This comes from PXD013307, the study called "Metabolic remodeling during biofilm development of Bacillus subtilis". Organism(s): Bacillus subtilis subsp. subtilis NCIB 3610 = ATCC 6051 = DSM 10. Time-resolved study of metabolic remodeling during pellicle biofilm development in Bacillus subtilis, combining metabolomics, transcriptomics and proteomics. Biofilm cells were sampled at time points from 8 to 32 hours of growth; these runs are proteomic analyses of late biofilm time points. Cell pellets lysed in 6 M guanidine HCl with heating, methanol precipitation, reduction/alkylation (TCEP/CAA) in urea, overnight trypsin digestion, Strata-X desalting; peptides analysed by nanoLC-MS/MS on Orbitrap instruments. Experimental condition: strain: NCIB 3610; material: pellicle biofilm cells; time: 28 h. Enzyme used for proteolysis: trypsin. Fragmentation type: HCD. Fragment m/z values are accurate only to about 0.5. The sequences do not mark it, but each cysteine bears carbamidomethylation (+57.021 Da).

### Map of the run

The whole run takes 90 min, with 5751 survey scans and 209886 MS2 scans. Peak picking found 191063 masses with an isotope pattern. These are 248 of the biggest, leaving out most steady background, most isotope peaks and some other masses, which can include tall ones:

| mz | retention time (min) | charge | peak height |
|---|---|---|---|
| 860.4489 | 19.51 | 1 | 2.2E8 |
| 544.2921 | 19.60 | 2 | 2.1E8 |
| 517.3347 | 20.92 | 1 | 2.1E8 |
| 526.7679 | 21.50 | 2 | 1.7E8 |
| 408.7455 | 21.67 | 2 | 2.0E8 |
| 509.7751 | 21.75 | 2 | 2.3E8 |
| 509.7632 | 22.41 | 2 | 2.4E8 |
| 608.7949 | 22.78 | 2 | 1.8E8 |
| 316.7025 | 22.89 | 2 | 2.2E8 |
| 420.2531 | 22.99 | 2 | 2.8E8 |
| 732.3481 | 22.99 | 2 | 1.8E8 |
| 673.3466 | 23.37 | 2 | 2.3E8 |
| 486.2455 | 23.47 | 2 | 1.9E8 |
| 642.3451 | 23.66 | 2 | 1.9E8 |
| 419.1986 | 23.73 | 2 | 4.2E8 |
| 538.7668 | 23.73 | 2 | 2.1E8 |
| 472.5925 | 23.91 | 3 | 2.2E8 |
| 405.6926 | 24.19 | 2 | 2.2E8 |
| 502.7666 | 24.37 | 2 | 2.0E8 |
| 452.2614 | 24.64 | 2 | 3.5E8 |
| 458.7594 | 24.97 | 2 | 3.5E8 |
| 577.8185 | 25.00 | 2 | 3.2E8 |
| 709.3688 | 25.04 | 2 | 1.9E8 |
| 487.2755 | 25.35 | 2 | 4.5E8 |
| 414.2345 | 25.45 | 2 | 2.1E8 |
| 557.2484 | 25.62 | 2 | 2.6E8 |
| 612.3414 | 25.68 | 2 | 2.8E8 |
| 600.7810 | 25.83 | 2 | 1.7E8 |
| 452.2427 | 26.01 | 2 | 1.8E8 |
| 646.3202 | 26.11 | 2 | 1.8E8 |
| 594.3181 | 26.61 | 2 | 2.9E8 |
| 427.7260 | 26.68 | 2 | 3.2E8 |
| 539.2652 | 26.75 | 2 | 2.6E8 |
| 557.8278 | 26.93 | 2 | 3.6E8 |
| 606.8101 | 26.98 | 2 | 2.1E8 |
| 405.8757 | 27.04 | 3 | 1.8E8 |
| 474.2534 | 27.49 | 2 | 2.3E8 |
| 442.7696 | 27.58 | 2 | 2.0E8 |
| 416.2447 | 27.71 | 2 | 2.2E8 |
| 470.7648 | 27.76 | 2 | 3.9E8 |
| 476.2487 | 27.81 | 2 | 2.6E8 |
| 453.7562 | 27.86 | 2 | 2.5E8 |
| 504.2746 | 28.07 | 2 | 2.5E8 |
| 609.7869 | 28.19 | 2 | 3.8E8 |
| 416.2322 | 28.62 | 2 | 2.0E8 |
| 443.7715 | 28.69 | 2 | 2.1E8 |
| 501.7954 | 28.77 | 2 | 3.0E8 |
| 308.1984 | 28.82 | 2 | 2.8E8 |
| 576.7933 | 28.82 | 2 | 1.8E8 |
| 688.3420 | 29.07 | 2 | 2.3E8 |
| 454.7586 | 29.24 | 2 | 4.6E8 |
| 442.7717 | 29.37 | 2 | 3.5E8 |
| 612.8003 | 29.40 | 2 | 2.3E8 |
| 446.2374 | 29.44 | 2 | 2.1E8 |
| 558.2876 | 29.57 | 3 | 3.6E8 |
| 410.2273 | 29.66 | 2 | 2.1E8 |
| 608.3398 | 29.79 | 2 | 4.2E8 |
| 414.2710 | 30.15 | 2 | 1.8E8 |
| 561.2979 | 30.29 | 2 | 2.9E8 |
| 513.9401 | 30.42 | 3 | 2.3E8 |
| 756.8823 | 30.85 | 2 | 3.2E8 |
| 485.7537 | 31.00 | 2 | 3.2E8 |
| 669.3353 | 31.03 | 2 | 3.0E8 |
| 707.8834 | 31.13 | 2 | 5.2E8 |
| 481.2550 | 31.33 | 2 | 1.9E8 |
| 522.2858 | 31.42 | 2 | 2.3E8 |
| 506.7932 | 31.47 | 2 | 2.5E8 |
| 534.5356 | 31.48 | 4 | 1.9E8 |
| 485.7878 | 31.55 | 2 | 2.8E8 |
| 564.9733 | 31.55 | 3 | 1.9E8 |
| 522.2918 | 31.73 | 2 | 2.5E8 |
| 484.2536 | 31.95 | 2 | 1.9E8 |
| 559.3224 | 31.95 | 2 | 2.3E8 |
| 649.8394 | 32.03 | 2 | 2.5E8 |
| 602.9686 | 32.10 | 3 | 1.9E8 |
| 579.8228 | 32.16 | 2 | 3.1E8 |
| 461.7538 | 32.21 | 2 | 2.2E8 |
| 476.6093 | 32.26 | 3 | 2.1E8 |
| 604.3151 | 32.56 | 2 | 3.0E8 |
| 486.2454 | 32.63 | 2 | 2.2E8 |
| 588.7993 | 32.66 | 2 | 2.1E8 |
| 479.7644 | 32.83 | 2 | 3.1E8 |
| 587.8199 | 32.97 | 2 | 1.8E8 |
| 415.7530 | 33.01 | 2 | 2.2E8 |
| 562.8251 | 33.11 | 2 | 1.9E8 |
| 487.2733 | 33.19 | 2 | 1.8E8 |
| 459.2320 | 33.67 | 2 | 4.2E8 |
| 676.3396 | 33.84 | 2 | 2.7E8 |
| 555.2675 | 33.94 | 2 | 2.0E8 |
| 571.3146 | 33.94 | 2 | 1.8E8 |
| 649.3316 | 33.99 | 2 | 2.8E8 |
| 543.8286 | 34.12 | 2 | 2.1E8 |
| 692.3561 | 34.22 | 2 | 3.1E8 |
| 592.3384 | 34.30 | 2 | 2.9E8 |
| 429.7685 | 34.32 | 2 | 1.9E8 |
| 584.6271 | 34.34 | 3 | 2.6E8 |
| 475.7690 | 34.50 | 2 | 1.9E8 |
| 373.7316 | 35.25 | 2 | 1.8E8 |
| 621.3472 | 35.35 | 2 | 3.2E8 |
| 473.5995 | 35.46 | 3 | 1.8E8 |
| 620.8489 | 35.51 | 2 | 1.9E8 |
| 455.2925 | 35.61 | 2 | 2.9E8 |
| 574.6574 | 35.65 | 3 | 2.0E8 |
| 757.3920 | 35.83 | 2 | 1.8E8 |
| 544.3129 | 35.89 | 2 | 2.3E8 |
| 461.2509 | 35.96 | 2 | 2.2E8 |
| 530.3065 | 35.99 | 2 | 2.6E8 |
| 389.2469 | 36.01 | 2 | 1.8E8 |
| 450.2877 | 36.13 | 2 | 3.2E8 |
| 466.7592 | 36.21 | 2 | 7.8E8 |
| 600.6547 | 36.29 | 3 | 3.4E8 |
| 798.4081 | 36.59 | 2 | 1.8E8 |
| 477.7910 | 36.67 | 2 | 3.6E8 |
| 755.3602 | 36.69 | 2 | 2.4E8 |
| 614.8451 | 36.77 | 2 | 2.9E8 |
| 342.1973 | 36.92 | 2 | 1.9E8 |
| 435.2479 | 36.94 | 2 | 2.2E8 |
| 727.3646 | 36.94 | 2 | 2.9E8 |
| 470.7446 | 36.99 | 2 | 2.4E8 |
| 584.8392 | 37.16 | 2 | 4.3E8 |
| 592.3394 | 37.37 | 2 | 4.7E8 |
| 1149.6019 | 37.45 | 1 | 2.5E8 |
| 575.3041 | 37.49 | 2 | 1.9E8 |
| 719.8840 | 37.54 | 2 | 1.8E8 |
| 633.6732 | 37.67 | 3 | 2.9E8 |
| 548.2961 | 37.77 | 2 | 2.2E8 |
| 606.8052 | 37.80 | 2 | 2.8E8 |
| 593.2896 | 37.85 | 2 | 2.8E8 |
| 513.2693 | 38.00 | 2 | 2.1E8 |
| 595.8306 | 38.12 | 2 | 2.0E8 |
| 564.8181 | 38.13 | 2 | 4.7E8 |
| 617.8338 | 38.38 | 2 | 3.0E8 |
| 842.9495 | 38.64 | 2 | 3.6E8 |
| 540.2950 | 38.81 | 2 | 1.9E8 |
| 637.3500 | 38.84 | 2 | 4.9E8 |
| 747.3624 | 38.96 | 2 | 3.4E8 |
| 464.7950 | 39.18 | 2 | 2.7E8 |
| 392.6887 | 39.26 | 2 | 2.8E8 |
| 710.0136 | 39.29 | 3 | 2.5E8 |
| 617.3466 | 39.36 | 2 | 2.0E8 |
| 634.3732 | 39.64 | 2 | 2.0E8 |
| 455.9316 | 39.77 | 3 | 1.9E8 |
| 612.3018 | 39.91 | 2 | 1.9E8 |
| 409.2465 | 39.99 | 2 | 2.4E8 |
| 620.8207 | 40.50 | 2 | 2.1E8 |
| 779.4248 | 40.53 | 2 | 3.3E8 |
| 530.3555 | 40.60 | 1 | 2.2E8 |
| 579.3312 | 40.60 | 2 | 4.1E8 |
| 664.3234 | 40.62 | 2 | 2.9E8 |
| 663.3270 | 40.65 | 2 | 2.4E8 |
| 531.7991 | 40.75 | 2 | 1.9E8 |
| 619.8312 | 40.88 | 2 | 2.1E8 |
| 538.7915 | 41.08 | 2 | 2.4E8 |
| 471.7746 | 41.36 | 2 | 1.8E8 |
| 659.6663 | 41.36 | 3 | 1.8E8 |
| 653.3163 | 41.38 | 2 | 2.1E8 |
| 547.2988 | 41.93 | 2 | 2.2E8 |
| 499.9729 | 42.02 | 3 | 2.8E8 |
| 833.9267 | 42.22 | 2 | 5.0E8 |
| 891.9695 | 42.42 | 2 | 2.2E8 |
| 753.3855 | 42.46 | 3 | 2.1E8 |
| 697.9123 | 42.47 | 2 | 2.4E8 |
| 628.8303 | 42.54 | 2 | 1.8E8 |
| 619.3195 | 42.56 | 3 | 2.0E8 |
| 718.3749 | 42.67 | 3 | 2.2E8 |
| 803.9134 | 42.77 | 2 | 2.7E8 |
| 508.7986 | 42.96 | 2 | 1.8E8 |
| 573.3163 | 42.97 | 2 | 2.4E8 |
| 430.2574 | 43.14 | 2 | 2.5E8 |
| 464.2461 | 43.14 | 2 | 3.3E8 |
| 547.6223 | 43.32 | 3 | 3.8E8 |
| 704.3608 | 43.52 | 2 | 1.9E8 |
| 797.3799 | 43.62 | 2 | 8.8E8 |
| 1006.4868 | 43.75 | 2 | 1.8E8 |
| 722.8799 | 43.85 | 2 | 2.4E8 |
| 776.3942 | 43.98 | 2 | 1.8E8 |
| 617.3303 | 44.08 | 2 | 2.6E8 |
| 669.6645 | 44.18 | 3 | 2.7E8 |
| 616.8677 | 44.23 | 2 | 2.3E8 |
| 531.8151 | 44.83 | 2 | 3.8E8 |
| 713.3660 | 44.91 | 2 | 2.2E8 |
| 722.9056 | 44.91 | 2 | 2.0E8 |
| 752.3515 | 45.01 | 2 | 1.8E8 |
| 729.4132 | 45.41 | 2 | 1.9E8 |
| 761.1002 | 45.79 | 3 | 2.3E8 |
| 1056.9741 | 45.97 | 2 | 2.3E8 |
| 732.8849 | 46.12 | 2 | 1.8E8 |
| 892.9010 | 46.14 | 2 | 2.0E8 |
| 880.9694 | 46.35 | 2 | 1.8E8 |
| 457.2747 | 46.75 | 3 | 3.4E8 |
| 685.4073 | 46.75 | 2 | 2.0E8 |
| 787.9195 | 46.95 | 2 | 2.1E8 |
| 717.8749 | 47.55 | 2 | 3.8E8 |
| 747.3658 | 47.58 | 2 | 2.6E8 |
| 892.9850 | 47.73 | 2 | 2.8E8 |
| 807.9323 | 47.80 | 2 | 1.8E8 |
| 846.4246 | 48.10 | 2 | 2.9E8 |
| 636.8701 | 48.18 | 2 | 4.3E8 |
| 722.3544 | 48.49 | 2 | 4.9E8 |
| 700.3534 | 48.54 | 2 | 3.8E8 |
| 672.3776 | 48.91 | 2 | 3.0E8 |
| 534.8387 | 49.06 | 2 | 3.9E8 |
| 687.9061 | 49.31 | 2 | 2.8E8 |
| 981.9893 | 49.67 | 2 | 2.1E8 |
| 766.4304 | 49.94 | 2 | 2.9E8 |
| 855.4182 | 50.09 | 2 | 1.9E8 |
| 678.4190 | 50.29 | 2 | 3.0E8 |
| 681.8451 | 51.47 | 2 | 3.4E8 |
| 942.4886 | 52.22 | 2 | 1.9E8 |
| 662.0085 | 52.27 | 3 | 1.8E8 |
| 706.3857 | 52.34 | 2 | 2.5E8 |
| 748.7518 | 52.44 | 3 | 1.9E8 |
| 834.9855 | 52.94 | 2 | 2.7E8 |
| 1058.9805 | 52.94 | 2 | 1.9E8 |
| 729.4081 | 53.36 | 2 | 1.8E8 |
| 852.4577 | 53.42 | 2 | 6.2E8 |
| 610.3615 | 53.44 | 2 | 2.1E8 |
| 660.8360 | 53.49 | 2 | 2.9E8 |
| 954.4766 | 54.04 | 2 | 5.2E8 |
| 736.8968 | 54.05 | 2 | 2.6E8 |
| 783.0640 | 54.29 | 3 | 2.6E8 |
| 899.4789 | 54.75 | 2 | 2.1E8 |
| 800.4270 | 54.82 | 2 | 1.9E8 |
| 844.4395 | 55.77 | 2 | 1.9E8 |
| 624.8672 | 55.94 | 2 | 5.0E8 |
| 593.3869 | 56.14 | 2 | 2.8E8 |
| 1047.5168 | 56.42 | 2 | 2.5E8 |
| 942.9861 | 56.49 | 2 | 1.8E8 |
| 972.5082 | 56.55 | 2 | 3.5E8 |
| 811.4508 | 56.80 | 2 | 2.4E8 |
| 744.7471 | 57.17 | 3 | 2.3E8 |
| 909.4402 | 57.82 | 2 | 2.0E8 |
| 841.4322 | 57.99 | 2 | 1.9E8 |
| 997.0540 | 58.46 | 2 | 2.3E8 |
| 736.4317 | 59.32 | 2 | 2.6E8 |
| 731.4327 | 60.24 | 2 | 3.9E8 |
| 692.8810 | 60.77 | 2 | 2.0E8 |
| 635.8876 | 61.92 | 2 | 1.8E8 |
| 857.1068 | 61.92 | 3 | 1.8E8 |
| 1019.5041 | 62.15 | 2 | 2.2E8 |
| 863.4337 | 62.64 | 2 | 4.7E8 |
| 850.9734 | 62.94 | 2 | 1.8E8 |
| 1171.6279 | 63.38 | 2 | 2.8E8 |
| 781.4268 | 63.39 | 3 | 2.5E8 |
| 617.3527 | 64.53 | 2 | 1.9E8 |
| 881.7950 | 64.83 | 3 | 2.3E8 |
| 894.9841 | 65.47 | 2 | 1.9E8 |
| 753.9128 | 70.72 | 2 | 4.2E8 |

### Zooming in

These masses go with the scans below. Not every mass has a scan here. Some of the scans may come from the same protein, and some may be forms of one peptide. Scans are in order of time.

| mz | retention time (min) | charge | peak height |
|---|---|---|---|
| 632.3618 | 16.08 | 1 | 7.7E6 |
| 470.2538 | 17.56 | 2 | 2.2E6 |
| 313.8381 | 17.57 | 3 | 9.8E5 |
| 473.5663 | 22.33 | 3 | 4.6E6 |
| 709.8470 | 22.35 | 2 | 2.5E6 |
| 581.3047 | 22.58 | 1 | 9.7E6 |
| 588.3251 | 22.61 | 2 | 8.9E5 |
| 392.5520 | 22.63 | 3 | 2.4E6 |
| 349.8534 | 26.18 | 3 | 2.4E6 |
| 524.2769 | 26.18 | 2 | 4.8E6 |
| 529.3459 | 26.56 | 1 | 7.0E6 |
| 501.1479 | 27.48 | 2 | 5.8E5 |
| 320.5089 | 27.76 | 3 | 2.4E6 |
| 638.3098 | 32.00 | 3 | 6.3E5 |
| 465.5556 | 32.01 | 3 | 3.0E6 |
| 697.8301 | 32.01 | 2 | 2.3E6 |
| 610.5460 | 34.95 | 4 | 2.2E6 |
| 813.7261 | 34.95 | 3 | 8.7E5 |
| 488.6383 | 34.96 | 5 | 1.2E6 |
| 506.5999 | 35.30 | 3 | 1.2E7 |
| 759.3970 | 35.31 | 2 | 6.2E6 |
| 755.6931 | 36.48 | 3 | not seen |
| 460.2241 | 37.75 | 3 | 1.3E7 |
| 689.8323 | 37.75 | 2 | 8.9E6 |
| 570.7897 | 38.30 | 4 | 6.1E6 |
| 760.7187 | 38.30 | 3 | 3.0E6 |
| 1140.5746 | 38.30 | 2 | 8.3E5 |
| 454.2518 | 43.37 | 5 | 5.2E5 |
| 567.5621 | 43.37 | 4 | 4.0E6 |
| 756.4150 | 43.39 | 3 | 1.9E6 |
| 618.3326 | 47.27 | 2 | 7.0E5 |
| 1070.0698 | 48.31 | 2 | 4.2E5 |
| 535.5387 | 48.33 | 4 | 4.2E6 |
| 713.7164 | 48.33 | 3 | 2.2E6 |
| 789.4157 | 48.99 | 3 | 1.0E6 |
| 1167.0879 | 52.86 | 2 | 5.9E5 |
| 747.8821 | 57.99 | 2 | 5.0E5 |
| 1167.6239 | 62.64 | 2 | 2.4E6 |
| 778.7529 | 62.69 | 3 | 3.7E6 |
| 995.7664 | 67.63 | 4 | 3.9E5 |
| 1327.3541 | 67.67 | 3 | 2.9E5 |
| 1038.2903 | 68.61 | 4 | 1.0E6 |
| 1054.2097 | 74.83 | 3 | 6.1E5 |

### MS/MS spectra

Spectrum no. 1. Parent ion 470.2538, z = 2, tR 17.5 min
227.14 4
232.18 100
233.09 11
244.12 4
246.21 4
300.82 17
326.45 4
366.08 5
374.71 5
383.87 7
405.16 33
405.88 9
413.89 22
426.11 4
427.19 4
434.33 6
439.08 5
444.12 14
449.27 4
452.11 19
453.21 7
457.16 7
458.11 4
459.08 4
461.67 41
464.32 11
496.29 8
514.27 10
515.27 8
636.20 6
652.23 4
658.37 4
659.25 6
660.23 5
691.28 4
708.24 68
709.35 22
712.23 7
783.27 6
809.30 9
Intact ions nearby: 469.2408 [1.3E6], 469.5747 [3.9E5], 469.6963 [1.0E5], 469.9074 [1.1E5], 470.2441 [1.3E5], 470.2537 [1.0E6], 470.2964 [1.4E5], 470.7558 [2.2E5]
Ions assigned: 232.18 -> y2, 444.12 -> y4, 300.82 -> y5++, 413.89 -> y7++, 496.29 -> b4, 708.24 -> b6, 426.11 -> y4-H2O, 712.23 -> y6-NH3, 809.30 -> y7-NH3, 691.28 -> b6-NH3, 461.67 -> prec-H2O++, 709.35 -> b6 isotope
Suggested sequence: LPERPDGR (confidence 0.98)
Protein: Ferri-bacillibactin esterase BesA (besA, O32102)

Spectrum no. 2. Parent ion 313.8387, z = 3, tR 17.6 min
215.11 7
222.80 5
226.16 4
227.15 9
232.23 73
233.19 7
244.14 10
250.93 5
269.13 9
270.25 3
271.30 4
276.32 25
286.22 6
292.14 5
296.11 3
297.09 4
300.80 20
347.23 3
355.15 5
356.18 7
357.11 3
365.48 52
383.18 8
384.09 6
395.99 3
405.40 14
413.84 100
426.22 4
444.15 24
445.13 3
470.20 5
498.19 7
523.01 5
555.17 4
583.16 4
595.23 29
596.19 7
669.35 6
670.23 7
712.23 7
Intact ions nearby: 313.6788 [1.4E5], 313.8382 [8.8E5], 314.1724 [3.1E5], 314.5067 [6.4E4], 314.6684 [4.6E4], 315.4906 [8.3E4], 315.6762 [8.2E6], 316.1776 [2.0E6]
The same neutral mass as scan 1, in a different charge state and at about the same time. Recurring here: scan 1's y2, y4, y5++ and y7++.
Ions assigned: 232.23 -> y2, 347.23 -> y3, 444.15 -> y4, 222.80 -> y4++, 300.80 -> y5++, 365.48 -> y6++, 244.14 -> y6+++, 413.84 -> y7++, 276.32 -> y7+++, 383.18 -> b7++, 445.13 -> y4 isotope
Suggested sequence: LPERPDGR (confidence 0.99)
Protein: Ferri-bacillibactin esterase BesA (besA, O32102)

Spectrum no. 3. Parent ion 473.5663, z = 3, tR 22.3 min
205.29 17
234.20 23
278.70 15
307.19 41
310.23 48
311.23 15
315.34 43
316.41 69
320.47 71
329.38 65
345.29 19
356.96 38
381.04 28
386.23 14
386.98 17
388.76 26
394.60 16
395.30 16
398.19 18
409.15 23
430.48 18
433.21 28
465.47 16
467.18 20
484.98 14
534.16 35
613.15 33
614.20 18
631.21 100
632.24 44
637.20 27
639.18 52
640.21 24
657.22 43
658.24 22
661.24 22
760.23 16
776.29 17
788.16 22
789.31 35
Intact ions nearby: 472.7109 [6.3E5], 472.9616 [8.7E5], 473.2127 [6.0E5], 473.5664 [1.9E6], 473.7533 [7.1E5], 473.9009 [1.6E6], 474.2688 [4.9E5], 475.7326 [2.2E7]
Ions assigned: 234.20 -> y2, 433.21 -> y4, 534.16 -> y5, 631.21 -> y6, 316.41 -> y6++, 409.15 -> b3, 205.29 -> b3++, 278.70 -> b4++, 657.22 -> b5, 788.16 -> b6, 394.60 -> b6++, 637.20 -> b11++, 639.18 -> b5-H2O, 381.04 -> a3, 329.38 -> b5++ or b8+++, 632.24 -> y6 isotope, 658.24 -> b5 isotope
Suggested sequence: HRDFTMPTAQSK (confidence 0.99)
Protein: Ferri-bacillibactin esterase BesA (besA, O32102)

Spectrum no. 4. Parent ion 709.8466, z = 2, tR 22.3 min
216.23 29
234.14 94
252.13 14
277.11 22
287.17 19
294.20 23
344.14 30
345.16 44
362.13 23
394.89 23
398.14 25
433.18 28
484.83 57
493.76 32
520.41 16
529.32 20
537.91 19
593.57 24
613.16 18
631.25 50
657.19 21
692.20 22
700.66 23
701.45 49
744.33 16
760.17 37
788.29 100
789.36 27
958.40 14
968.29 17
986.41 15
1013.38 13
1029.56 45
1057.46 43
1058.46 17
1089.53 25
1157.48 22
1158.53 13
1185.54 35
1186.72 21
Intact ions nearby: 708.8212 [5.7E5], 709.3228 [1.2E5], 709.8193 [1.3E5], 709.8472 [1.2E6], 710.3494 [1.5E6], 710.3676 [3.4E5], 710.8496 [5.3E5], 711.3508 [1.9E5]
The same neutral mass as scan 3, at another charge and at about the same time. Shared peaks include scan 3's b5, b6, b6++, y2, y4 and y6.
Ions assigned: 234.14 -> y2, 362.13 -> y3, 433.18 -> y4, 631.25 -> y6, 294.20 -> b2, 657.19 -> b5, 788.29 -> b6, 394.89 -> b6++, 986.41 -> b8, 493.76 -> b8++, 1057.46 -> b9, 529.32 -> b9++, 1185.54 -> b10, 344.14 -> y3-H2O, 345.16 -> y3-NH3, 744.33 -> y7-H2O, 277.11 -> b2-NH3, 958.40 -> a8, 1157.48 -> a10, 700.66 -> prec-H2O++, 789.36 -> b6 isotope, 1058.46 -> b9 isotope, 1186.72 -> b10 isotope
Suggested sequence: HRDFTMPTAQSK (confidence 0.99)
Protein: Ferri-bacillibactin esterase BesA (besA, O32102)

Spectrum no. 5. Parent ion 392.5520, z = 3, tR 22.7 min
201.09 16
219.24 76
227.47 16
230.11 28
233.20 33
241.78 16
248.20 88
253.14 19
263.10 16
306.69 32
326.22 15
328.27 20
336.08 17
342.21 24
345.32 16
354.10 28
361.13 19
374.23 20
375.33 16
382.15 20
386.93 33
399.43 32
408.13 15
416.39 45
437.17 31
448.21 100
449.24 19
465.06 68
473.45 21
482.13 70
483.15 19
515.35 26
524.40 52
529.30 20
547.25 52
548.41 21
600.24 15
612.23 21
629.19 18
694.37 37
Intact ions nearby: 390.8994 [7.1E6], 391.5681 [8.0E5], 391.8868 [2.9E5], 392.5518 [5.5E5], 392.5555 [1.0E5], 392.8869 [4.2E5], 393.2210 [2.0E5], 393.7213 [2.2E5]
Ions assigned: 248.20 -> y2, 361.13 -> y3, 448.21 -> y4, 547.25 -> y5, 694.37 -> y6, 416.39 -> y7++, 524.40 -> y9++, 230.11 -> b2, 482.13 -> b4, 241.78 -> b4++, 629.19 -> b5, 408.13 -> b7++, 529.30 -> y5-H2O, 515.35 -> b9++ or y9-H2O++, 449.24 -> y4 isotope, 483.15 -> b4 isotope, 548.41 -> y5 isotope
Suggested sequence: KTDHFVSLTK (confidence 0.99)
Protein: Ferri-bacillibactin esterase BesA (besA, O32102)

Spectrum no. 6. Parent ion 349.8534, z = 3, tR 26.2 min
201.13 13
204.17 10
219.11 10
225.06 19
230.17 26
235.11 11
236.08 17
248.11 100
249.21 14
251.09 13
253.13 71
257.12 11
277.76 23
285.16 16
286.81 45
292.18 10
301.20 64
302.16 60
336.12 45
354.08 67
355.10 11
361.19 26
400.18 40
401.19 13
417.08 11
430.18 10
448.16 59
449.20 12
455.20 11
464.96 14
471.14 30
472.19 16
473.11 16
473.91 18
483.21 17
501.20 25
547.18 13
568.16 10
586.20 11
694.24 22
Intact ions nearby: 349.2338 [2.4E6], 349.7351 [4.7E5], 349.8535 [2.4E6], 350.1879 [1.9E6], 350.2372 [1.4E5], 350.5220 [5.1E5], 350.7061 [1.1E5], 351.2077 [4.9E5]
Relative to scan 5, this peptide measures about 128.10 Da lighter. Shared peaks include scan 5's y2, y3 and y4. Shifted by that mass: scan 5's b4 to 354.08 (b3 here), b5 to 501.20 (b4 here).
Ions assigned: 248.11 -> y2, 361.19 -> y3, 448.16 -> y4, 225.06 -> y4++, 473.91 -> y8++, 354.08 -> b3, 501.20 -> b4, 251.09 -> b4++, 336.12 -> b3-H2O, 355.10 -> b3 isotope, 449.20 -> y4 isotope
Suggested sequence: TDHFVSLTK (confidence 0.99)
Protein: Ferri-bacillibactin esterase BesA (besA, O32102)

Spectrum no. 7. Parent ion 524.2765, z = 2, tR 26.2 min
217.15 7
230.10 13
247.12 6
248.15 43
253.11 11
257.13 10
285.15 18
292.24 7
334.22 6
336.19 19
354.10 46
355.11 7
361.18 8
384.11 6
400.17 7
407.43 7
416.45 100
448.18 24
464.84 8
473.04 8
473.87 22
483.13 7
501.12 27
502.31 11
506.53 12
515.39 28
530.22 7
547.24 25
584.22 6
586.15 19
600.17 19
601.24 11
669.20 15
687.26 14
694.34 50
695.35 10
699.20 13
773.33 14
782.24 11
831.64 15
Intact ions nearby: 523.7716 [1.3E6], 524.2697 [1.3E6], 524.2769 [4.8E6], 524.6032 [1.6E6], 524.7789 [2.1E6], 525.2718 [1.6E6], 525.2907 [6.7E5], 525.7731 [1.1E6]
The same neutral mass as scan 6, at another charge and at about the same time. Shared peaks include that scan's b3, b4, y2, y3, y4 and y8++.
Ions assigned: 248.15 -> y2, 361.18 -> y3, 448.18 -> y4, 547.24 -> y5, 694.34 -> y6, 416.45 -> y7++, 473.87 -> y8++, 217.15 -> b2, 354.10 -> b3, 501.12 -> b4, 600.17 -> b5, 687.26 -> b6, 230.10 -> y2-H2O, 530.22 -> y5-NH3, 464.84 -> y8-H2O++, 336.19 -> b3-H2O, 483.13 -> b4-H2O, 669.20 -> b6-H2O, 782.24 -> b7-H2O, 515.39 -> prec-H2O++, 355.11 -> b3 isotope, 502.31 -> b4 isotope, 695.35 -> y6 isotope
Suggested sequence: TDHFVSLTK (confidence 0.99)
Protein: Ferri-bacillibactin esterase BesA (besA, O32102)

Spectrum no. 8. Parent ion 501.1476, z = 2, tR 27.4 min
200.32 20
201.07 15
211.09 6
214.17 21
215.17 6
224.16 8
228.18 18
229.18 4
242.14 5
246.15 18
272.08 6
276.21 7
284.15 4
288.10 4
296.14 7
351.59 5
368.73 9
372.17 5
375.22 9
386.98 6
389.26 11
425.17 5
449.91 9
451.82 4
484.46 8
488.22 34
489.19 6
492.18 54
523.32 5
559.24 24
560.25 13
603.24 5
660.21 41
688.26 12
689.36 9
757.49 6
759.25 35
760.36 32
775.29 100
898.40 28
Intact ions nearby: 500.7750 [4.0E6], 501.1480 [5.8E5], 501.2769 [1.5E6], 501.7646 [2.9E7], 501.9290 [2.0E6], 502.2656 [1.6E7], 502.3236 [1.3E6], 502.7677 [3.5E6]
Ions assigned: no assignments
Suggested sequence: no peptide assigned

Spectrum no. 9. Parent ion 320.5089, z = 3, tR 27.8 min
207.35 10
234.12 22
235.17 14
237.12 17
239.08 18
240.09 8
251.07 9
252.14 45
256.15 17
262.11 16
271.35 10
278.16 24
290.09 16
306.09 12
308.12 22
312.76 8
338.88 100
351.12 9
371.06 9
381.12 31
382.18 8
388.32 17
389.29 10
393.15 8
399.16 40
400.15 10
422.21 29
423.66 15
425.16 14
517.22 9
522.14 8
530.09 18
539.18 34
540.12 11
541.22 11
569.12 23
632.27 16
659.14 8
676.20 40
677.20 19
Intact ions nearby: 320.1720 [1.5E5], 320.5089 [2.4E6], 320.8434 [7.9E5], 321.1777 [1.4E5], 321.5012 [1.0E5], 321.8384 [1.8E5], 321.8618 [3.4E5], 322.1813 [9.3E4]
Ions assigned: 278.16 -> y2, 425.16 -> y3, 539.18 -> y4, 676.20 -> y5, 338.88 -> y5++, 388.32 -> y6++, 423.66 -> y7++, 522.14 -> y4-NH3, 256.15 -> a3, 540.12 -> y4 isotope, 677.20 -> y5 isotope
Suggested sequence: IAVHNFMK (confidence 0.99)
Protein: Thiol-disulfide oxidoreductase ResA (resA, P35160)

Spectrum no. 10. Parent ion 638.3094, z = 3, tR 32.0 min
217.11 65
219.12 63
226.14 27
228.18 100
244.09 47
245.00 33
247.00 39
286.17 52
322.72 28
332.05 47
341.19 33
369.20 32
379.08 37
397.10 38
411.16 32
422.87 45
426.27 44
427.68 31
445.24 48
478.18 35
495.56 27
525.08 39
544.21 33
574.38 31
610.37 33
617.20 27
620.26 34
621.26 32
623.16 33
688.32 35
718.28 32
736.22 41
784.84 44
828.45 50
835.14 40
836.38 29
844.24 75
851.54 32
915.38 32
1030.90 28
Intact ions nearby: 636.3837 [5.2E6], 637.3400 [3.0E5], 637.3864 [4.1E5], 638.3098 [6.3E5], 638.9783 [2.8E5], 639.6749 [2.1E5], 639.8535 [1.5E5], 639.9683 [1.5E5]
Ions assigned: no assignments
Suggested sequence: no reliable match

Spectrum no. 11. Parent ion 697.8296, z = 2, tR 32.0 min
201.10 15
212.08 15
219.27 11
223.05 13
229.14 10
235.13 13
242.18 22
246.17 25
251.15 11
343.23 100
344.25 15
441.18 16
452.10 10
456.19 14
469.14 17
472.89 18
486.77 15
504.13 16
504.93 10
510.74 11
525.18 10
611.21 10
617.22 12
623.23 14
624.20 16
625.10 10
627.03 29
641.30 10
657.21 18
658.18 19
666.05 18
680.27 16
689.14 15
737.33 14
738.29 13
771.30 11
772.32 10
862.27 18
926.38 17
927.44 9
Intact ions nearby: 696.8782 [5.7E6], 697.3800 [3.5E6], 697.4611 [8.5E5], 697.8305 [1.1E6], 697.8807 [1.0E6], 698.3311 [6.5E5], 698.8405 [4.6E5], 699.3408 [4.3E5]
Ions assigned: 223.05 -> y2, 657.21 -> y6, 926.38 -> y9, 219.27 -> b2, 469.14 -> b4, 201.10 -> b2-H2O, 441.18 -> a4, 927.44 -> y9 isotope
Suggested sequence: FALHPDGPHLSM(ox)G (confidence 0.98)
Protein: Ferri-bacillibactin esterase BesA (besA, O32102)

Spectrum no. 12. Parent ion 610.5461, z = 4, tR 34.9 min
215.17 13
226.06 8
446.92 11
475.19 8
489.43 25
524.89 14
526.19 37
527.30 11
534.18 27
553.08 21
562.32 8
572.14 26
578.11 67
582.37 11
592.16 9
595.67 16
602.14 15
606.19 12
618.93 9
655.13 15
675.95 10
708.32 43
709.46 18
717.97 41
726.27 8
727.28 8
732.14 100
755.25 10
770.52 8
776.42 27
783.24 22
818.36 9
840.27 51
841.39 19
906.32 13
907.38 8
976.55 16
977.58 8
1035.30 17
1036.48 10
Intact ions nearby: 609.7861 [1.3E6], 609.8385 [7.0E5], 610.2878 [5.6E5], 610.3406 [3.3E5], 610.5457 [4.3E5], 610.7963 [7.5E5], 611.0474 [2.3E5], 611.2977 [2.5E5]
Ions assigned: 526.19 -> y4, 655.13 -> y5, 726.27 -> y6, 783.24 -> y7, 840.27 -> y8, 602.14 -> y11++, 578.11 -> y15+++, 708.32 -> b6, 618.93 -> b10++, 732.14 -> b12++, 595.67 -> b16+++, 606.19 -> prec-H2O++++, 527.30 -> y4 isotope, 709.46 -> b6 isotope, 841.39 -> y8 isotope
Suggested sequence: LPERPDGREWPEHGGAEGFFR (confidence 0.99)
Protein: Ferri-bacillibactin esterase BesA (besA, O32102)

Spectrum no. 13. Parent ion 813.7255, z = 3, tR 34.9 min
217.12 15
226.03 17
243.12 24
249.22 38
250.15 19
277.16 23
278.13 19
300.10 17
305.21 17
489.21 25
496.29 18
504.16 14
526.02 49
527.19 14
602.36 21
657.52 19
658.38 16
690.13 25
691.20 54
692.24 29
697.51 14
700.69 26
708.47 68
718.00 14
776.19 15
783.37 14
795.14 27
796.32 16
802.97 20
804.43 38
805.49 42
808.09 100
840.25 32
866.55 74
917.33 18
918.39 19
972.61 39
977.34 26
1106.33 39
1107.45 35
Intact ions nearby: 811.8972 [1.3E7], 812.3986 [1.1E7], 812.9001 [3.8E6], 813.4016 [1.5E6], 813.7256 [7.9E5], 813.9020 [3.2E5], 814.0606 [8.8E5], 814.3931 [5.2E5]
Same neutral mass as scan 12, in a different charge state and at about the same time. Shared peaks include scan 12's y4, y7, y8 and y11++.
Ions assigned: 526.02 -> y4, 783.37 -> y7, 840.25 -> y8, 977.34 -> y9, 489.21 -> y9++, 1106.33 -> y10, 602.36 -> y11++, 866.55 -> y15++, 972.61 -> y17++, 776.19 -> y20+++, 496.29 -> b4, 657.52 -> b18+++, 691.20 -> b6-NH3, 700.69 -> y18+++ or b19-H2O+++, 527.19 -> y4 isotope, 692.24 -> b6-NH3 isotope, 1107.45 -> y10 isotope
Suggested sequence: LPERPDGREWPEHGGAEGFFR (confidence 0.90)
Protein: Ferri-bacillibactin esterase BesA (besA, O32102)

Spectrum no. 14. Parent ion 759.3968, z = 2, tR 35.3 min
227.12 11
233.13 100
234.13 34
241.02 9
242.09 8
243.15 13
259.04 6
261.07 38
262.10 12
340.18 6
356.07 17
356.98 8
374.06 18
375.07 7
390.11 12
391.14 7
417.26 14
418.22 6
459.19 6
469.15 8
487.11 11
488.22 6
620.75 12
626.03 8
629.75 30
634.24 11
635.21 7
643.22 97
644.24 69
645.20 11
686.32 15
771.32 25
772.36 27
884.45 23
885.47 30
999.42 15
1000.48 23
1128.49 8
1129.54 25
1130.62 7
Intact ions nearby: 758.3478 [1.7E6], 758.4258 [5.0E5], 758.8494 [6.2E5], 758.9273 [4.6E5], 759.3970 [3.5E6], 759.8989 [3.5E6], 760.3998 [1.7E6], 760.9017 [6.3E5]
Ions assigned: 417.26 -> y3, 643.22 -> y5, 771.32 -> y6, 884.45 -> y7, 999.42 -> y8, 1128.49 -> y9, 629.75 -> y10++, 686.32 -> y11++, 261.07 -> b2, 390.11 -> b3, 634.24 -> b5, 243.15 -> b2-H2O, 233.13 -> a2
Suggested sequence: FIEEDLKPEIER (confidence 0.99)
Protein: Ferri-bacillibactin esterase BesA (besA, O32102)

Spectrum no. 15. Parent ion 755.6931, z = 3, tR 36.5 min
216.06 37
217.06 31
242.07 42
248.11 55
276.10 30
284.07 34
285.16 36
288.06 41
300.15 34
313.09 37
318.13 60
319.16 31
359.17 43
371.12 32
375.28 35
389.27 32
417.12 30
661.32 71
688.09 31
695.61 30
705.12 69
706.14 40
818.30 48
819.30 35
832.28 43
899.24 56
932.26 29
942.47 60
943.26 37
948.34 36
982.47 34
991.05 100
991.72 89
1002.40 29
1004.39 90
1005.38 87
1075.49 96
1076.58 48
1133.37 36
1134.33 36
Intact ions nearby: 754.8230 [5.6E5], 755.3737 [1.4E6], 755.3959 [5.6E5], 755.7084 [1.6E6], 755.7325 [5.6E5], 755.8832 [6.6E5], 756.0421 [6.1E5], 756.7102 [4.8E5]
Ions assigned: 932.26 -> y8, 695.61 -> y12++, 832.28 -> y15++, 417.12 -> b4, 285.16 -> y2-H2O
Suggested sequence: ESISEGSDAPNFVLEDTNGKR (confidence 0.90)
Protein: Thiol-disulfide oxidoreductase ResA (resA, P35160)

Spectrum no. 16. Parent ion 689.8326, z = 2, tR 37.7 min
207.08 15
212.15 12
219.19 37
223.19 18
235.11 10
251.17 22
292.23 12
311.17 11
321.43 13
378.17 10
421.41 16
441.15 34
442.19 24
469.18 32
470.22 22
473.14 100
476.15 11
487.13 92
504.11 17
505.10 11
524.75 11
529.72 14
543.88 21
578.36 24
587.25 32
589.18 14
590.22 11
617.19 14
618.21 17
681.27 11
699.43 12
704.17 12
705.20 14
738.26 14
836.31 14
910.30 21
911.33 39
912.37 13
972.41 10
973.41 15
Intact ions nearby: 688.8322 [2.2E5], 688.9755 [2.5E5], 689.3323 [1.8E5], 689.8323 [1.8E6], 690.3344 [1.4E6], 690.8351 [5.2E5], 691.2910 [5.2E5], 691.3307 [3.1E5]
Relative to scan 11, this peptide measures about 15.99 Da lighter. Shared peaks include that scan's b2 and b4. Shifted by that mass: that scan's y2 to 207.08, y9 to 910.30.
Ions assigned: 207.08 -> y2, 321.43 -> y6++, 910.30 -> y9, 219.19 -> b2, 469.18 -> b4, 738.26 -> b7, 972.41 -> b9, 487.13 -> b9++, 587.25 -> b11++, 441.15 -> a4
Suggested sequence: FALHPDGPHLSMG (confidence 0.98)
Protein: Ferri-bacillibactin esterase BesA (besA, O32102)

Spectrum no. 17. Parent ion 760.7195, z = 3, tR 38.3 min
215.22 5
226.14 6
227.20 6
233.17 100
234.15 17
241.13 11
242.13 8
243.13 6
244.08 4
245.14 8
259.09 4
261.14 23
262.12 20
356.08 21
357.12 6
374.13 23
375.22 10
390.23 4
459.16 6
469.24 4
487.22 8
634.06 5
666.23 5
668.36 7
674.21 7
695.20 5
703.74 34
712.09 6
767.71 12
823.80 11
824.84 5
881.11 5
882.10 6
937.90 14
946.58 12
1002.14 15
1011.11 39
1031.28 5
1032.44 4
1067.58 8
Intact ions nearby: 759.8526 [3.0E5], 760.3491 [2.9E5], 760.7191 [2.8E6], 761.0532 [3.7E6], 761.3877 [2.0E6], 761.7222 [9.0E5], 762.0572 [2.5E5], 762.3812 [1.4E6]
Ions assigned: 666.23 -> y5, 703.74 -> y11++, 767.71 -> y12++, 823.80 -> y13++, 261.14 -> b2, 390.23 -> b3, 374.13 -> b6++, 245.14 -> y2-NH3, 233.17 -> a2
Suggested sequence: FIEEDLKPEIERDYQIDK (confidence 0.99)
Protein: Ferri-bacillibactin esterase BesA (besA, O32102)

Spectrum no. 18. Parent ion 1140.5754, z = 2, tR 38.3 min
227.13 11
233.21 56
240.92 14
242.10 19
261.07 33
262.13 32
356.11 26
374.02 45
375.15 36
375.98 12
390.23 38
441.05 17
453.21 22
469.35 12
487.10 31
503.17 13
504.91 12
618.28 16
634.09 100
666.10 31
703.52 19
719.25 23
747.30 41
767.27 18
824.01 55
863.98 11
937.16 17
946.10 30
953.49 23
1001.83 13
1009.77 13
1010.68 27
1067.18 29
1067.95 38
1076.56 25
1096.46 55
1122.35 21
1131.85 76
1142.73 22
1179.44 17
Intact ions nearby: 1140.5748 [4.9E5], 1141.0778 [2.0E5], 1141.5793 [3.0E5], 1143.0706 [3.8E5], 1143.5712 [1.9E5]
Same neutral mass as scan 17, in a different charge state and at about the same time. The peaks in common include that scan's b2, b3, y5, y11++, y12++ and y13++.
Ions assigned: 503.17 -> y4, 666.10 -> y5, 1179.44 -> y9, 703.52 -> y11++, 767.27 -> y12++, 824.01 -> y13++, 946.10 -> y15++, 1010.68 -> y16++, 1067.18 -> y17++, 261.07 -> b2, 390.23 -> b3, 634.09 -> b5, 747.30 -> b6, 953.49 -> b15++, 233.21 -> a2, 719.25 -> a6, 937.16 -> y7 or y15-H2O++, 1131.85 -> prec-H2O++
Suggested sequence: FIEEDLKPEIERDYQIDK (confidence 0.99)
Protein: Ferri-bacillibactin esterase BesA (besA, O32102)

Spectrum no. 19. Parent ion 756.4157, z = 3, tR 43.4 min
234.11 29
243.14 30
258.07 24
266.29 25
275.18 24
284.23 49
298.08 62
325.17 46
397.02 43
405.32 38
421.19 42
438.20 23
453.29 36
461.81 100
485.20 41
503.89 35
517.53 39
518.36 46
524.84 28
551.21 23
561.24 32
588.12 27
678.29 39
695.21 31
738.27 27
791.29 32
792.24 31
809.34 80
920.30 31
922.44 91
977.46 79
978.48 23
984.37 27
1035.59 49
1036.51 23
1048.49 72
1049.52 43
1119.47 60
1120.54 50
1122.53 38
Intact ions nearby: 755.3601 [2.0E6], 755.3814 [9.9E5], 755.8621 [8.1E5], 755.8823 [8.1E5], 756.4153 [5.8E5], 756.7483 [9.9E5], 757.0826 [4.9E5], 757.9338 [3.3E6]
Ions assigned: 284.23 -> y2, 421.19 -> y3, 275.18 -> y4++, 678.29 -> y5, 791.29 -> y6, 920.30 -> y7, 977.46 -> y8, 1048.49 -> y9, 524.84 -> y9++, 1119.47 -> y10, 243.14 -> b2, 485.20 -> b4, 695.21 -> b6, 809.34 -> b7, 405.32 -> b7++, 922.44 -> b8, 461.81 -> b8++, 1035.59 -> b9, 518.36 -> b9++, 551.21 -> y10-H2O++, 234.11 -> b4-H2O++, 978.48 -> y8 isotope, 1036.51 -> b9 isotope, 1049.52 -> y9 isotope, 1120.54 -> y10 isotope
Suggested sequence: KNNQPINILLAAGELEQHHK (confidence 0.99)
Protein: Ferri-bacillibactin esterase BesA (besA, O32102)

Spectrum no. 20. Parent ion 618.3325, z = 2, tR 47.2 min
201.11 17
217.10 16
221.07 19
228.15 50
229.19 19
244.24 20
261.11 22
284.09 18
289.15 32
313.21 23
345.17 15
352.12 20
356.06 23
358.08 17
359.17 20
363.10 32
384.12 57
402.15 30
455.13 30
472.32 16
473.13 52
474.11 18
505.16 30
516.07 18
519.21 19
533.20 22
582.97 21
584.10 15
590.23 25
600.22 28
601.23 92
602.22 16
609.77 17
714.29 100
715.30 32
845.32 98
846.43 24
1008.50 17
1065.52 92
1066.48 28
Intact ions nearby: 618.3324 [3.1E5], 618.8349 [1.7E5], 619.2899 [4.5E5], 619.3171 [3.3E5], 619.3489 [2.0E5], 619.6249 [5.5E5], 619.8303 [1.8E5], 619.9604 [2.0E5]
Ions assigned: 289.15 -> y2, 402.15 -> y3, 473.13 -> y4, 601.23 -> y5, 714.29 -> y6, 845.32 -> y7, 1008.50 -> y8, 1065.52 -> y9, 533.20 -> y9++, 228.15 -> b3, 384.12 -> y3-H2O, 455.13 -> y4-H2O, 363.10 -> a4, 474.11 -> y4 isotope, 602.22 -> y5 isotope, 715.30 -> y6 isotope, 846.43 -> y7 isotope, 1066.48 -> y9 isotope
Suggested sequence: GIGYMLQALNR (confidence 0.99)
Protein: Uncharacterized protein YfjM (yfjM, O31547)

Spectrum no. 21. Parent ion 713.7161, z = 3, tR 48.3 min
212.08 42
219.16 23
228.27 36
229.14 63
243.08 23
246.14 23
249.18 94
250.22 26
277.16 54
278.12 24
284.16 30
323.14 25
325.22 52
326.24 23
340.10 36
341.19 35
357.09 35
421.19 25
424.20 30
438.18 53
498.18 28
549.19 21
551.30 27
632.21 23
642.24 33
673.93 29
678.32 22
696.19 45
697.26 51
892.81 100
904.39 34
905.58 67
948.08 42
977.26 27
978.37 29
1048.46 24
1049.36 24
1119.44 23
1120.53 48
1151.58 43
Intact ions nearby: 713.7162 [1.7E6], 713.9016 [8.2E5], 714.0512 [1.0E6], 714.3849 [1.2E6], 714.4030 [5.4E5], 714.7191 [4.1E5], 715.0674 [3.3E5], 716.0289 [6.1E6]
Compared with scan 19, this peptide measures about 128.10 Da lighter. Recurring here: scan 19's y2, y3, y5, y8, y9 and y10. Moved by the same mass: that scan's b4 to 357.09 (b3 here).
Ions assigned: 284.16 -> y2, 421.19 -> y3, 549.19 -> y4, 678.32 -> y5, 977.26 -> y8, 1048.46 -> y9, 1119.44 -> y10, 229.14 -> b2, 357.09 -> b3, 551.30 -> y10-H2O++, 212.08 -> b2-NH3, 340.10 -> b3-NH3 or y5++
Suggested sequence: NNQPINILLAAGELEQHHK (confidence 0.99)
Protein: Ferri-bacillibactin esterase BesA (besA, O32102)

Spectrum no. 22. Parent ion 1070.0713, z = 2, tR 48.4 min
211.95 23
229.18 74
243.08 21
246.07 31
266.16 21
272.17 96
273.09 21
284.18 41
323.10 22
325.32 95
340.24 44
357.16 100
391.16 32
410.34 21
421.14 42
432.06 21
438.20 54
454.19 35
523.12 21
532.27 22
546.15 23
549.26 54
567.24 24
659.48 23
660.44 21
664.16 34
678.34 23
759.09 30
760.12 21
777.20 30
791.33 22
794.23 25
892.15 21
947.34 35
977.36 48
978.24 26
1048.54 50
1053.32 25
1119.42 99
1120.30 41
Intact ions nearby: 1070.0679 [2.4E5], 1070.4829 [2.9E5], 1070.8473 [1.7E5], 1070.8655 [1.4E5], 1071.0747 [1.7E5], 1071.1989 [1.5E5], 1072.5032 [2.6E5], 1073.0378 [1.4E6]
The same neutral mass as scan 21, at another charge and at about the same time. Recurring here: scan 21's b3, y2, y3, y4, y5, y8, y9 and y10.
Ions assigned: 284.18 -> y2, 421.14 -> y3, 549.26 -> y4, 678.34 -> y5, 791.33 -> y6, 977.36 -> y8, 1048.54 -> y9, 1119.42 -> y10, 892.15 -> y16++, 229.18 -> b2, 357.16 -> b3, 454.19 -> b4, 567.24 -> b5, 794.23 -> b7, 266.16 -> y2-H2O, 532.27 -> y4-NH3, 211.95 -> b2-NH3, 340.24 -> b3-NH3, 978.24 -> y8 isotope, 1120.30 -> y10 isotope
Suggested sequence: NNQPINILLAAGELEQHHK (confidence 0.99)
Protein: Ferri-bacillibactin esterase BesA (besA, O32102)

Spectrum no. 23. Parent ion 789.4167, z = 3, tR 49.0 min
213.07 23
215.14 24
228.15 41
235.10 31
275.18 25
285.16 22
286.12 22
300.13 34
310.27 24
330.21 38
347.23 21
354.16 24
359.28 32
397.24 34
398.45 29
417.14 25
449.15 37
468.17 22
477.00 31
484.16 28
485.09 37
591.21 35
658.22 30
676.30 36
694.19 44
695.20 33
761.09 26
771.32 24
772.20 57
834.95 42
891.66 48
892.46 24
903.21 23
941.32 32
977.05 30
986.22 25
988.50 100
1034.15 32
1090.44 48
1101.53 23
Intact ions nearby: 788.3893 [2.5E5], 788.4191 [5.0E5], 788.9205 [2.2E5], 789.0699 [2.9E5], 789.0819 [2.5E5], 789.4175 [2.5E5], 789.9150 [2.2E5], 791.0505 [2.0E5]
Ions assigned: 310.27 -> y2, 397.24 -> y3, 484.16 -> y4, 694.19 -> y6, 834.95 -> y14++, 891.66 -> y15++, 1090.44 -> y19++, 300.13 -> b3, 485.09 -> b5, 468.17 -> b5-NH3, 941.32 -> y16++ or b17++, 1101.53 -> b20-NH3++ or b20-H2O++
Suggested sequence: SVLNAVIGEHQHISWPLSSYK as its M+1 isotope (confidence 0.85)
Protein: Uncharacterized protein YfjM (yfjM, O31547)

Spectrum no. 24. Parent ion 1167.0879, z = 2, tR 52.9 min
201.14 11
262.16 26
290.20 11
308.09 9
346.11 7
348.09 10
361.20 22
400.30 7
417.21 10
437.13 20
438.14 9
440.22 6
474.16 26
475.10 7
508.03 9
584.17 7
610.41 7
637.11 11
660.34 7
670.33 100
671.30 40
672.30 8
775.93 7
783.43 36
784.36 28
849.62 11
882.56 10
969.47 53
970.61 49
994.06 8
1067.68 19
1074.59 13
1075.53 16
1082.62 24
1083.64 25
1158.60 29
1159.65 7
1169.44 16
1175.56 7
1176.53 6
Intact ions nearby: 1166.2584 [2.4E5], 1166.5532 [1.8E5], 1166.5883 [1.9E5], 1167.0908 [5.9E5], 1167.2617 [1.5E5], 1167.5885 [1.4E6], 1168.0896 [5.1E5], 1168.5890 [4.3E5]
Ions assigned: 262.16 -> y2, 361.20 -> y3, 474.16 -> y4, 670.33 -> y6, 783.43 -> y7, 882.56 -> y8, 969.47 -> y9, 1082.62 -> y10, 610.41 -> y11++, 201.14 -> b2, 348.09 -> b3, 508.03 -> b4, 637.11 -> b5, 475.10 -> y4 isotope, 671.30 -> y6 isotope
Suggested sequence: AEFCEFSGEGHISVLPVLVSR (confidence 0.99)
Protein: Ferri-bacillibactin esterase BesA (besA, O32102)

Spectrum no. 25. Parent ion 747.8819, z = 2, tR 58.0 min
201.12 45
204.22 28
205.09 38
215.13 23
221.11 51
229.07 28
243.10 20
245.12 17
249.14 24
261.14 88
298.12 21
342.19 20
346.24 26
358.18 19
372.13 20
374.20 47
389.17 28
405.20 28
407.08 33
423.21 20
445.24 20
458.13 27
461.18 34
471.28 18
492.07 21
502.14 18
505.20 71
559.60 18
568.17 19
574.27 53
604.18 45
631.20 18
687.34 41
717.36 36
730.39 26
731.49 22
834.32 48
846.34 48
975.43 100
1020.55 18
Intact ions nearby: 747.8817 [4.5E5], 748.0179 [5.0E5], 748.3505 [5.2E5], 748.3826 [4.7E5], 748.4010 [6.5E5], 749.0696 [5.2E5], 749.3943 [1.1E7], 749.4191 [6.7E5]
Ions assigned: 204.22 -> y2, 261.14 -> y3, 374.20 -> y4, 505.20 -> y5, 604.18 -> y6, 717.36 -> y7, 846.34 -> y8, 975.43 -> y9, 205.09 -> b2, 407.08 -> b4, 243.10 -> y3-H2O, 389.17 -> b4-H2O, 502.14 -> b5-H2O, 631.20 -> b6-H2O
Suggested sequence: GFSDIEELVMLGGK (confidence 0.99)
Protein: Uncharacterized protein YfjM (yfjM, O31547)

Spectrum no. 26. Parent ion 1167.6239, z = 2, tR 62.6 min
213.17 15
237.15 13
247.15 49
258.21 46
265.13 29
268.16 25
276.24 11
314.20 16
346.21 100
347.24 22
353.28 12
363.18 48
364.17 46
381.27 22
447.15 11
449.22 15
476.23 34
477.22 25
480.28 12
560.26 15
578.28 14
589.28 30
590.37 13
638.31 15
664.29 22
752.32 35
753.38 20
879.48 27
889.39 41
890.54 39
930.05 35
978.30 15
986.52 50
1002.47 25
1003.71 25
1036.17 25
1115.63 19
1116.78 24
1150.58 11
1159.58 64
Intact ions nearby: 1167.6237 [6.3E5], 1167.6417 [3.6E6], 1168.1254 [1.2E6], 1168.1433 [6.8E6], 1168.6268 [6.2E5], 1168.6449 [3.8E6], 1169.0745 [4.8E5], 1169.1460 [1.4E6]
Ions assigned: 664.29 -> y6, 258.21 -> b3, 638.31 -> b7, 353.28 -> b4-H2O, 879.48 -> a10, 1159.58 -> prec-NH3++
Suggested sequence: TGVIPAVIVGIGYETAEPFSSAR (confidence 0.60)
Protein: Ferri-bacillibactin esterase BesA (besA, O32102), if the peptide is right

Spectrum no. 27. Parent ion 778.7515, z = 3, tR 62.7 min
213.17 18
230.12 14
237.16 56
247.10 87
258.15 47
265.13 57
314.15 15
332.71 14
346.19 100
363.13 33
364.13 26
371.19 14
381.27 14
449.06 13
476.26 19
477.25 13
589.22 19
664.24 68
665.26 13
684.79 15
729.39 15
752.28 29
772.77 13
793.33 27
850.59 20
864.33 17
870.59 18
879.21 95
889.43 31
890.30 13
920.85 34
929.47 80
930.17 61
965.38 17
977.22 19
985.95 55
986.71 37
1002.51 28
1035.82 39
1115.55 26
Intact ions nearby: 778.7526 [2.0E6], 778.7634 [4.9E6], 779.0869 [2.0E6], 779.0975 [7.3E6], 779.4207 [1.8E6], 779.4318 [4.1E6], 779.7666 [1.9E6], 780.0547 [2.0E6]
Ions assigned: 664.24 -> y6, 332.71 -> y6++, 793.33 -> y7, 864.33 -> y8, 965.38 -> y9, 258.15 -> b3, 371.19 -> b4, 850.59 -> b9, 230.12 -> a3, 889.43 -> b10-H2O or y17-H2O++, 772.77 -> prec-H2O+++, 665.26 -> y6 isotope
Suggested sequence: TGVIPAVIVGIGYETAEPFSSAR (confidence 0.90)
Protein: Ferri-bacillibactin esterase BesA (besA, O32102)

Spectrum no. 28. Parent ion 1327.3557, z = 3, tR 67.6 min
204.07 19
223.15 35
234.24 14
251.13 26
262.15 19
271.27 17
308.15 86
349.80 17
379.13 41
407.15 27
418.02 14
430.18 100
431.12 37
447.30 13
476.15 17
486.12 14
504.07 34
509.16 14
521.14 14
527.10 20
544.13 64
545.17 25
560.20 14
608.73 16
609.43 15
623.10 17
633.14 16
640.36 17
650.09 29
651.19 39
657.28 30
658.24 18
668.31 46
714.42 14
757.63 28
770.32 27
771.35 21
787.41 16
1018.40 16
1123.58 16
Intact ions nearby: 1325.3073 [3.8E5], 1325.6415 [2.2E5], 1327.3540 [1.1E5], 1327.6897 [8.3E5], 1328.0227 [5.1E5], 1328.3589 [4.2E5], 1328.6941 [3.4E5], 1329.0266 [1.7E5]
Ions assigned: 204.07 -> y2, 430.18 -> y4, 544.13 -> y5, 657.28 -> y6, 770.32 -> y7, 1018.40 -> y9, 560.20 -> y10++, 608.73 -> y11++, 757.63 -> y14++, 251.13 -> b2, 308.15 -> b3, 407.15 -> b4, 521.14 -> b5, 668.31 -> b6, 527.10 -> y5-NH3, 504.07 -> b5-NH3, 651.19 -> b6-NH3, 223.15 -> a2, 379.13 -> a4, 640.36 -> y6-NH3 or a6, 431.12 -> y4 isotope, 545.17 -> y5 isotope
Suggested sequence: SYGVNFPVVLDTDRQVLDAYDVSPLPTTFLINPEGK (confidence 0.90)
Protein: Thiol-disulfide oxidoreductase ResA (resA, P35160)

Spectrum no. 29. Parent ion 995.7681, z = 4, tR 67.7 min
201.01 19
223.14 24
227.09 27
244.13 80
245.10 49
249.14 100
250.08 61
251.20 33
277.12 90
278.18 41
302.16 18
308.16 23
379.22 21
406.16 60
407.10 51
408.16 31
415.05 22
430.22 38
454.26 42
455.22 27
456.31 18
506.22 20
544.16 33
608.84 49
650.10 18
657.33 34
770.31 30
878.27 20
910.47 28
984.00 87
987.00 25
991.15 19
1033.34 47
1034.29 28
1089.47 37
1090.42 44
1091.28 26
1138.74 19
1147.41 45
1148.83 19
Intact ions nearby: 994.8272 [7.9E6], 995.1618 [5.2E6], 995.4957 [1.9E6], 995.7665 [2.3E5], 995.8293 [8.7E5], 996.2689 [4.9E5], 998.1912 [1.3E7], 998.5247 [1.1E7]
The same neutral mass as scan 28, in a different charge state and at about the same time. Recurring here: scan 28's b3, y4, y5, y6, y7 and y11++.
Ions assigned: 430.22 -> y4, 544.16 -> y5, 657.33 -> y6, 770.31 -> y7, 608.84 -> y11++, 308.16 -> b3, 650.10 -> b6-H2O, 223.14 -> a2, 379.22 -> a4
Suggested sequence: SYGVNFPVVLDTDRQVLDAYDVSPLPTTFLINPEGK (confidence 0.60)
Protein: Thiol-disulfide oxidoreductase ResA (resA, P35160), if the peptide is right

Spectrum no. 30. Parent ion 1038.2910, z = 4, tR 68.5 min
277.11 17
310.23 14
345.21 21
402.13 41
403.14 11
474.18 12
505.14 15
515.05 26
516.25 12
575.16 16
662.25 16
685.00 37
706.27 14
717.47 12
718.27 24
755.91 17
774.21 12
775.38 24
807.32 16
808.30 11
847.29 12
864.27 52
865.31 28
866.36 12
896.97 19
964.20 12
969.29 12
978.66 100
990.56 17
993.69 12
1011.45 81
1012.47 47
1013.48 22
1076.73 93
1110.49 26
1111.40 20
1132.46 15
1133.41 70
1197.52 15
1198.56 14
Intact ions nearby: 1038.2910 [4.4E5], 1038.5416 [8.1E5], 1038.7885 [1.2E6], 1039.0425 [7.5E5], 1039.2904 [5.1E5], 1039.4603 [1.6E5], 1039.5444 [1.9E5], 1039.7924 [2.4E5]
Ions assigned: 345.21 -> y3, 474.18 -> y4, 575.16 -> y5, 706.27 -> y6, 807.32 -> y7, 864.27 -> y8, 1011.45 -> y9, 1110.49 -> y10, 1197.52 -> y11, 402.13 -> b3, 515.05 -> b4, 662.25 -> b5, 775.38 -> b6, 990.56 -> b8, 685.00 -> b19+++, 1132.46 -> b21++, 847.29 -> y8-NH3, 403.14 -> b3 isotope, 516.25 -> b4 isotope, 865.31 -> y8 isotope, 1012.47 -> y9 isotope, 1111.40 -> y10 isotope
Suggested sequence: TYHIFISKPSTPPPPAGYPVIYLLDANSVFGTMTEAVR (confidence 0.99)
Protein: Ferri-bacillibactin esterase BesA (besA, O32102)

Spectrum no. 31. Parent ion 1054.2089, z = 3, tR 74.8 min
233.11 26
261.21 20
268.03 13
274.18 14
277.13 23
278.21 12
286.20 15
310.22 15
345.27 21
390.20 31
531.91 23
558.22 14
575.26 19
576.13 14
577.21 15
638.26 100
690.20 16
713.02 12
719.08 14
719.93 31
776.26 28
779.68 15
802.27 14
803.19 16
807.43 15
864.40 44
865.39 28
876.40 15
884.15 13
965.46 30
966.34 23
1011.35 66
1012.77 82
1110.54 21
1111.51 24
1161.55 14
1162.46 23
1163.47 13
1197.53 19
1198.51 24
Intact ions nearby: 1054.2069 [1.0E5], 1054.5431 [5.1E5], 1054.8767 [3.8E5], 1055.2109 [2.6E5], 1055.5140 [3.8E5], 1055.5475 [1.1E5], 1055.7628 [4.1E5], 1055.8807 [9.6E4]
Against scan 30, the neutral mass is about 989.53 Da lighter. Recurring here: scan 30's y3, y5, y7, y8, y9, y10 and y11.
Ions assigned: 274.18 -> y2, 345.27 -> y3, 575.26 -> y5, 807.43 -> y7, 864.40 -> y8, 1011.35 -> y9, 1110.54 -> y10, 1197.53 -> y11, 286.20 -> b3, 577.21 -> b6, 802.27 -> b9, 965.46 -> b10, 531.91 -> b11++, 1161.55 -> b12, 776.26 -> b15++, 558.22 -> y5-NH3, 268.03 -> b3-H2O, 865.39 -> y8 isotope, 966.34 -> b10 isotope
Suggested sequence: PSTPPPPAGYPVIYLLDANSVFGTMTEAVR (confidence 0.90)
Protein: Ferri-bacillibactin esterase BesA (besA, O32102)

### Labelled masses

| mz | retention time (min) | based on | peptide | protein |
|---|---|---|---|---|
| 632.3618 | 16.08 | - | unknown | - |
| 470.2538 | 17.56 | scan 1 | LPERPDGR | besA |
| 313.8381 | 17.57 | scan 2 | LPERPDGR | besA |
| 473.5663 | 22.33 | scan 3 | HRDFTMPTAQSK | besA |
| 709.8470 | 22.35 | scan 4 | HRDFTMPTAQSK | besA |
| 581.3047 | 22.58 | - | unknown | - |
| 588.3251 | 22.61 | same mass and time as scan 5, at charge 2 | KTDHFVSLTK | besA |
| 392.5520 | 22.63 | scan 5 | KTDHFVSLTK | besA |
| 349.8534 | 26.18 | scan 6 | TDHFVSLTK | besA |
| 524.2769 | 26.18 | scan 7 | TDHFVSLTK | besA |
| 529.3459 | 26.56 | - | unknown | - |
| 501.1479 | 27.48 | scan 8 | unknown | - |
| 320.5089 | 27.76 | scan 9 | IAVHNFMK | resA |
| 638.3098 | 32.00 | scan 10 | unknown | - |
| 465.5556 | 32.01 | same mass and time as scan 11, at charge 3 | FALHPDGPHLSM(ox)G | besA |
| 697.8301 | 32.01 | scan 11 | FALHPDGPHLSM(ox)G | besA |
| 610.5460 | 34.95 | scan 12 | LPERPDGREWPEHGGAEGFFR | besA |
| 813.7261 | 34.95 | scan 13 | LPERPDGREWPEHGGAEGFFR | besA |
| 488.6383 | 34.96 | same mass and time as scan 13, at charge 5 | LPERPDGREWPEHGGAEGFFR | besA |
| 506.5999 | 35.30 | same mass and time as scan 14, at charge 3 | FIEEDLKPEIER | besA |
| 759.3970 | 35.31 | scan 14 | FIEEDLKPEIER | besA |
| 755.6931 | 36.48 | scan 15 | ESISEGSDAPNFVLEDTNGKR | resA |
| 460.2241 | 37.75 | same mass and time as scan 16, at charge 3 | FALHPDGPHLSMG | besA |
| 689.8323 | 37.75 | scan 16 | FALHPDGPHLSMG | besA |
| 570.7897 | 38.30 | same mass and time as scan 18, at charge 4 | FIEEDLKPEIERDYQIDK | besA |
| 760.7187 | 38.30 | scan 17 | FIEEDLKPEIERDYQIDK | besA |
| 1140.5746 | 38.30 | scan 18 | FIEEDLKPEIERDYQIDK | besA |
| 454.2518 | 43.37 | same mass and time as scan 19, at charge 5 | KNNQPINILLAAGELEQHHK | besA |
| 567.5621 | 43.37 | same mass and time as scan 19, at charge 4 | KNNQPINILLAAGELEQHHK | besA |
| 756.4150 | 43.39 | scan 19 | KNNQPINILLAAGELEQHHK | besA |
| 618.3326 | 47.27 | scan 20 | GIGYMLQALNR | yfjM |
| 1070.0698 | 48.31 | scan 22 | NNQPINILLAAGELEQHHK | besA |
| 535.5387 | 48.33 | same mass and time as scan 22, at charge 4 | NNQPINILLAAGELEQHHK | besA |
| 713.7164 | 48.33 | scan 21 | NNQPINILLAAGELEQHHK | besA |
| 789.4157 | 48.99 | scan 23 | SVLNAVIGEHQHISWPLSSYK as its M+1 isotope | yfjM |
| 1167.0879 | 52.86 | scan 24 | AEFCEFSGEGHISVLPVLVSR | besA |
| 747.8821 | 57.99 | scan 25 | GFSDIEELVMLGGK | yfjM |
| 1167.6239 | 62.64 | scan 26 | TGVIPAVIVGIGYETAEPFSSAR (uncertain) | besA, if the peptide is right |
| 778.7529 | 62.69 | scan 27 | TGVIPAVIVGIGYETAEPFSSAR | besA |
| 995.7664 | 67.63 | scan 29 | SYGVNFPVVLDTDRQVLDAYDVSPLPTTFLINPEGK (uncertain) | resA, if the peptide is right |
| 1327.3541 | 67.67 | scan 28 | SYGVNFPVVLDTDRQVLDAYDVSPLPTTFLINPEGK | resA |
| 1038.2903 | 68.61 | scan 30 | TYHIFISKPSTPPPPAGYPVIYLLDANSVFGTMTEAVR | besA |
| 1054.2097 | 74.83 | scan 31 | PSTPPPPAGYPVIYLLDANSVFGTMTEAVR | besA |

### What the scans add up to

- Scans 1, 2, 3, 4, 5, 6, 7, 11, 12, 13, 14, 16, 17, 18, 19, 21, 22, 24, 27, 30 and 31: 14 peptides of Ferri-bacillibactin esterase BesA (besA, O32102). These scans cover residues 35-72, 81-154, 200-229, 253-273 and 277-289 of its 289 residues. Scan 26 may belong here too.
- Scans 9, 15 and 28: 3 peptides of Thiol-disulfide oxidoreductase ResA (resA, P35160). These scans cover residues 34-54 and 108-151 of its 179 residues. Scan 29 may belong here too.
- Scans 20, 23 and 25: 3 peptides of Uncharacterized protein YfjM (yfjM, O31547). These scans cover residues 94-107 and 111-142 of its 150 residues.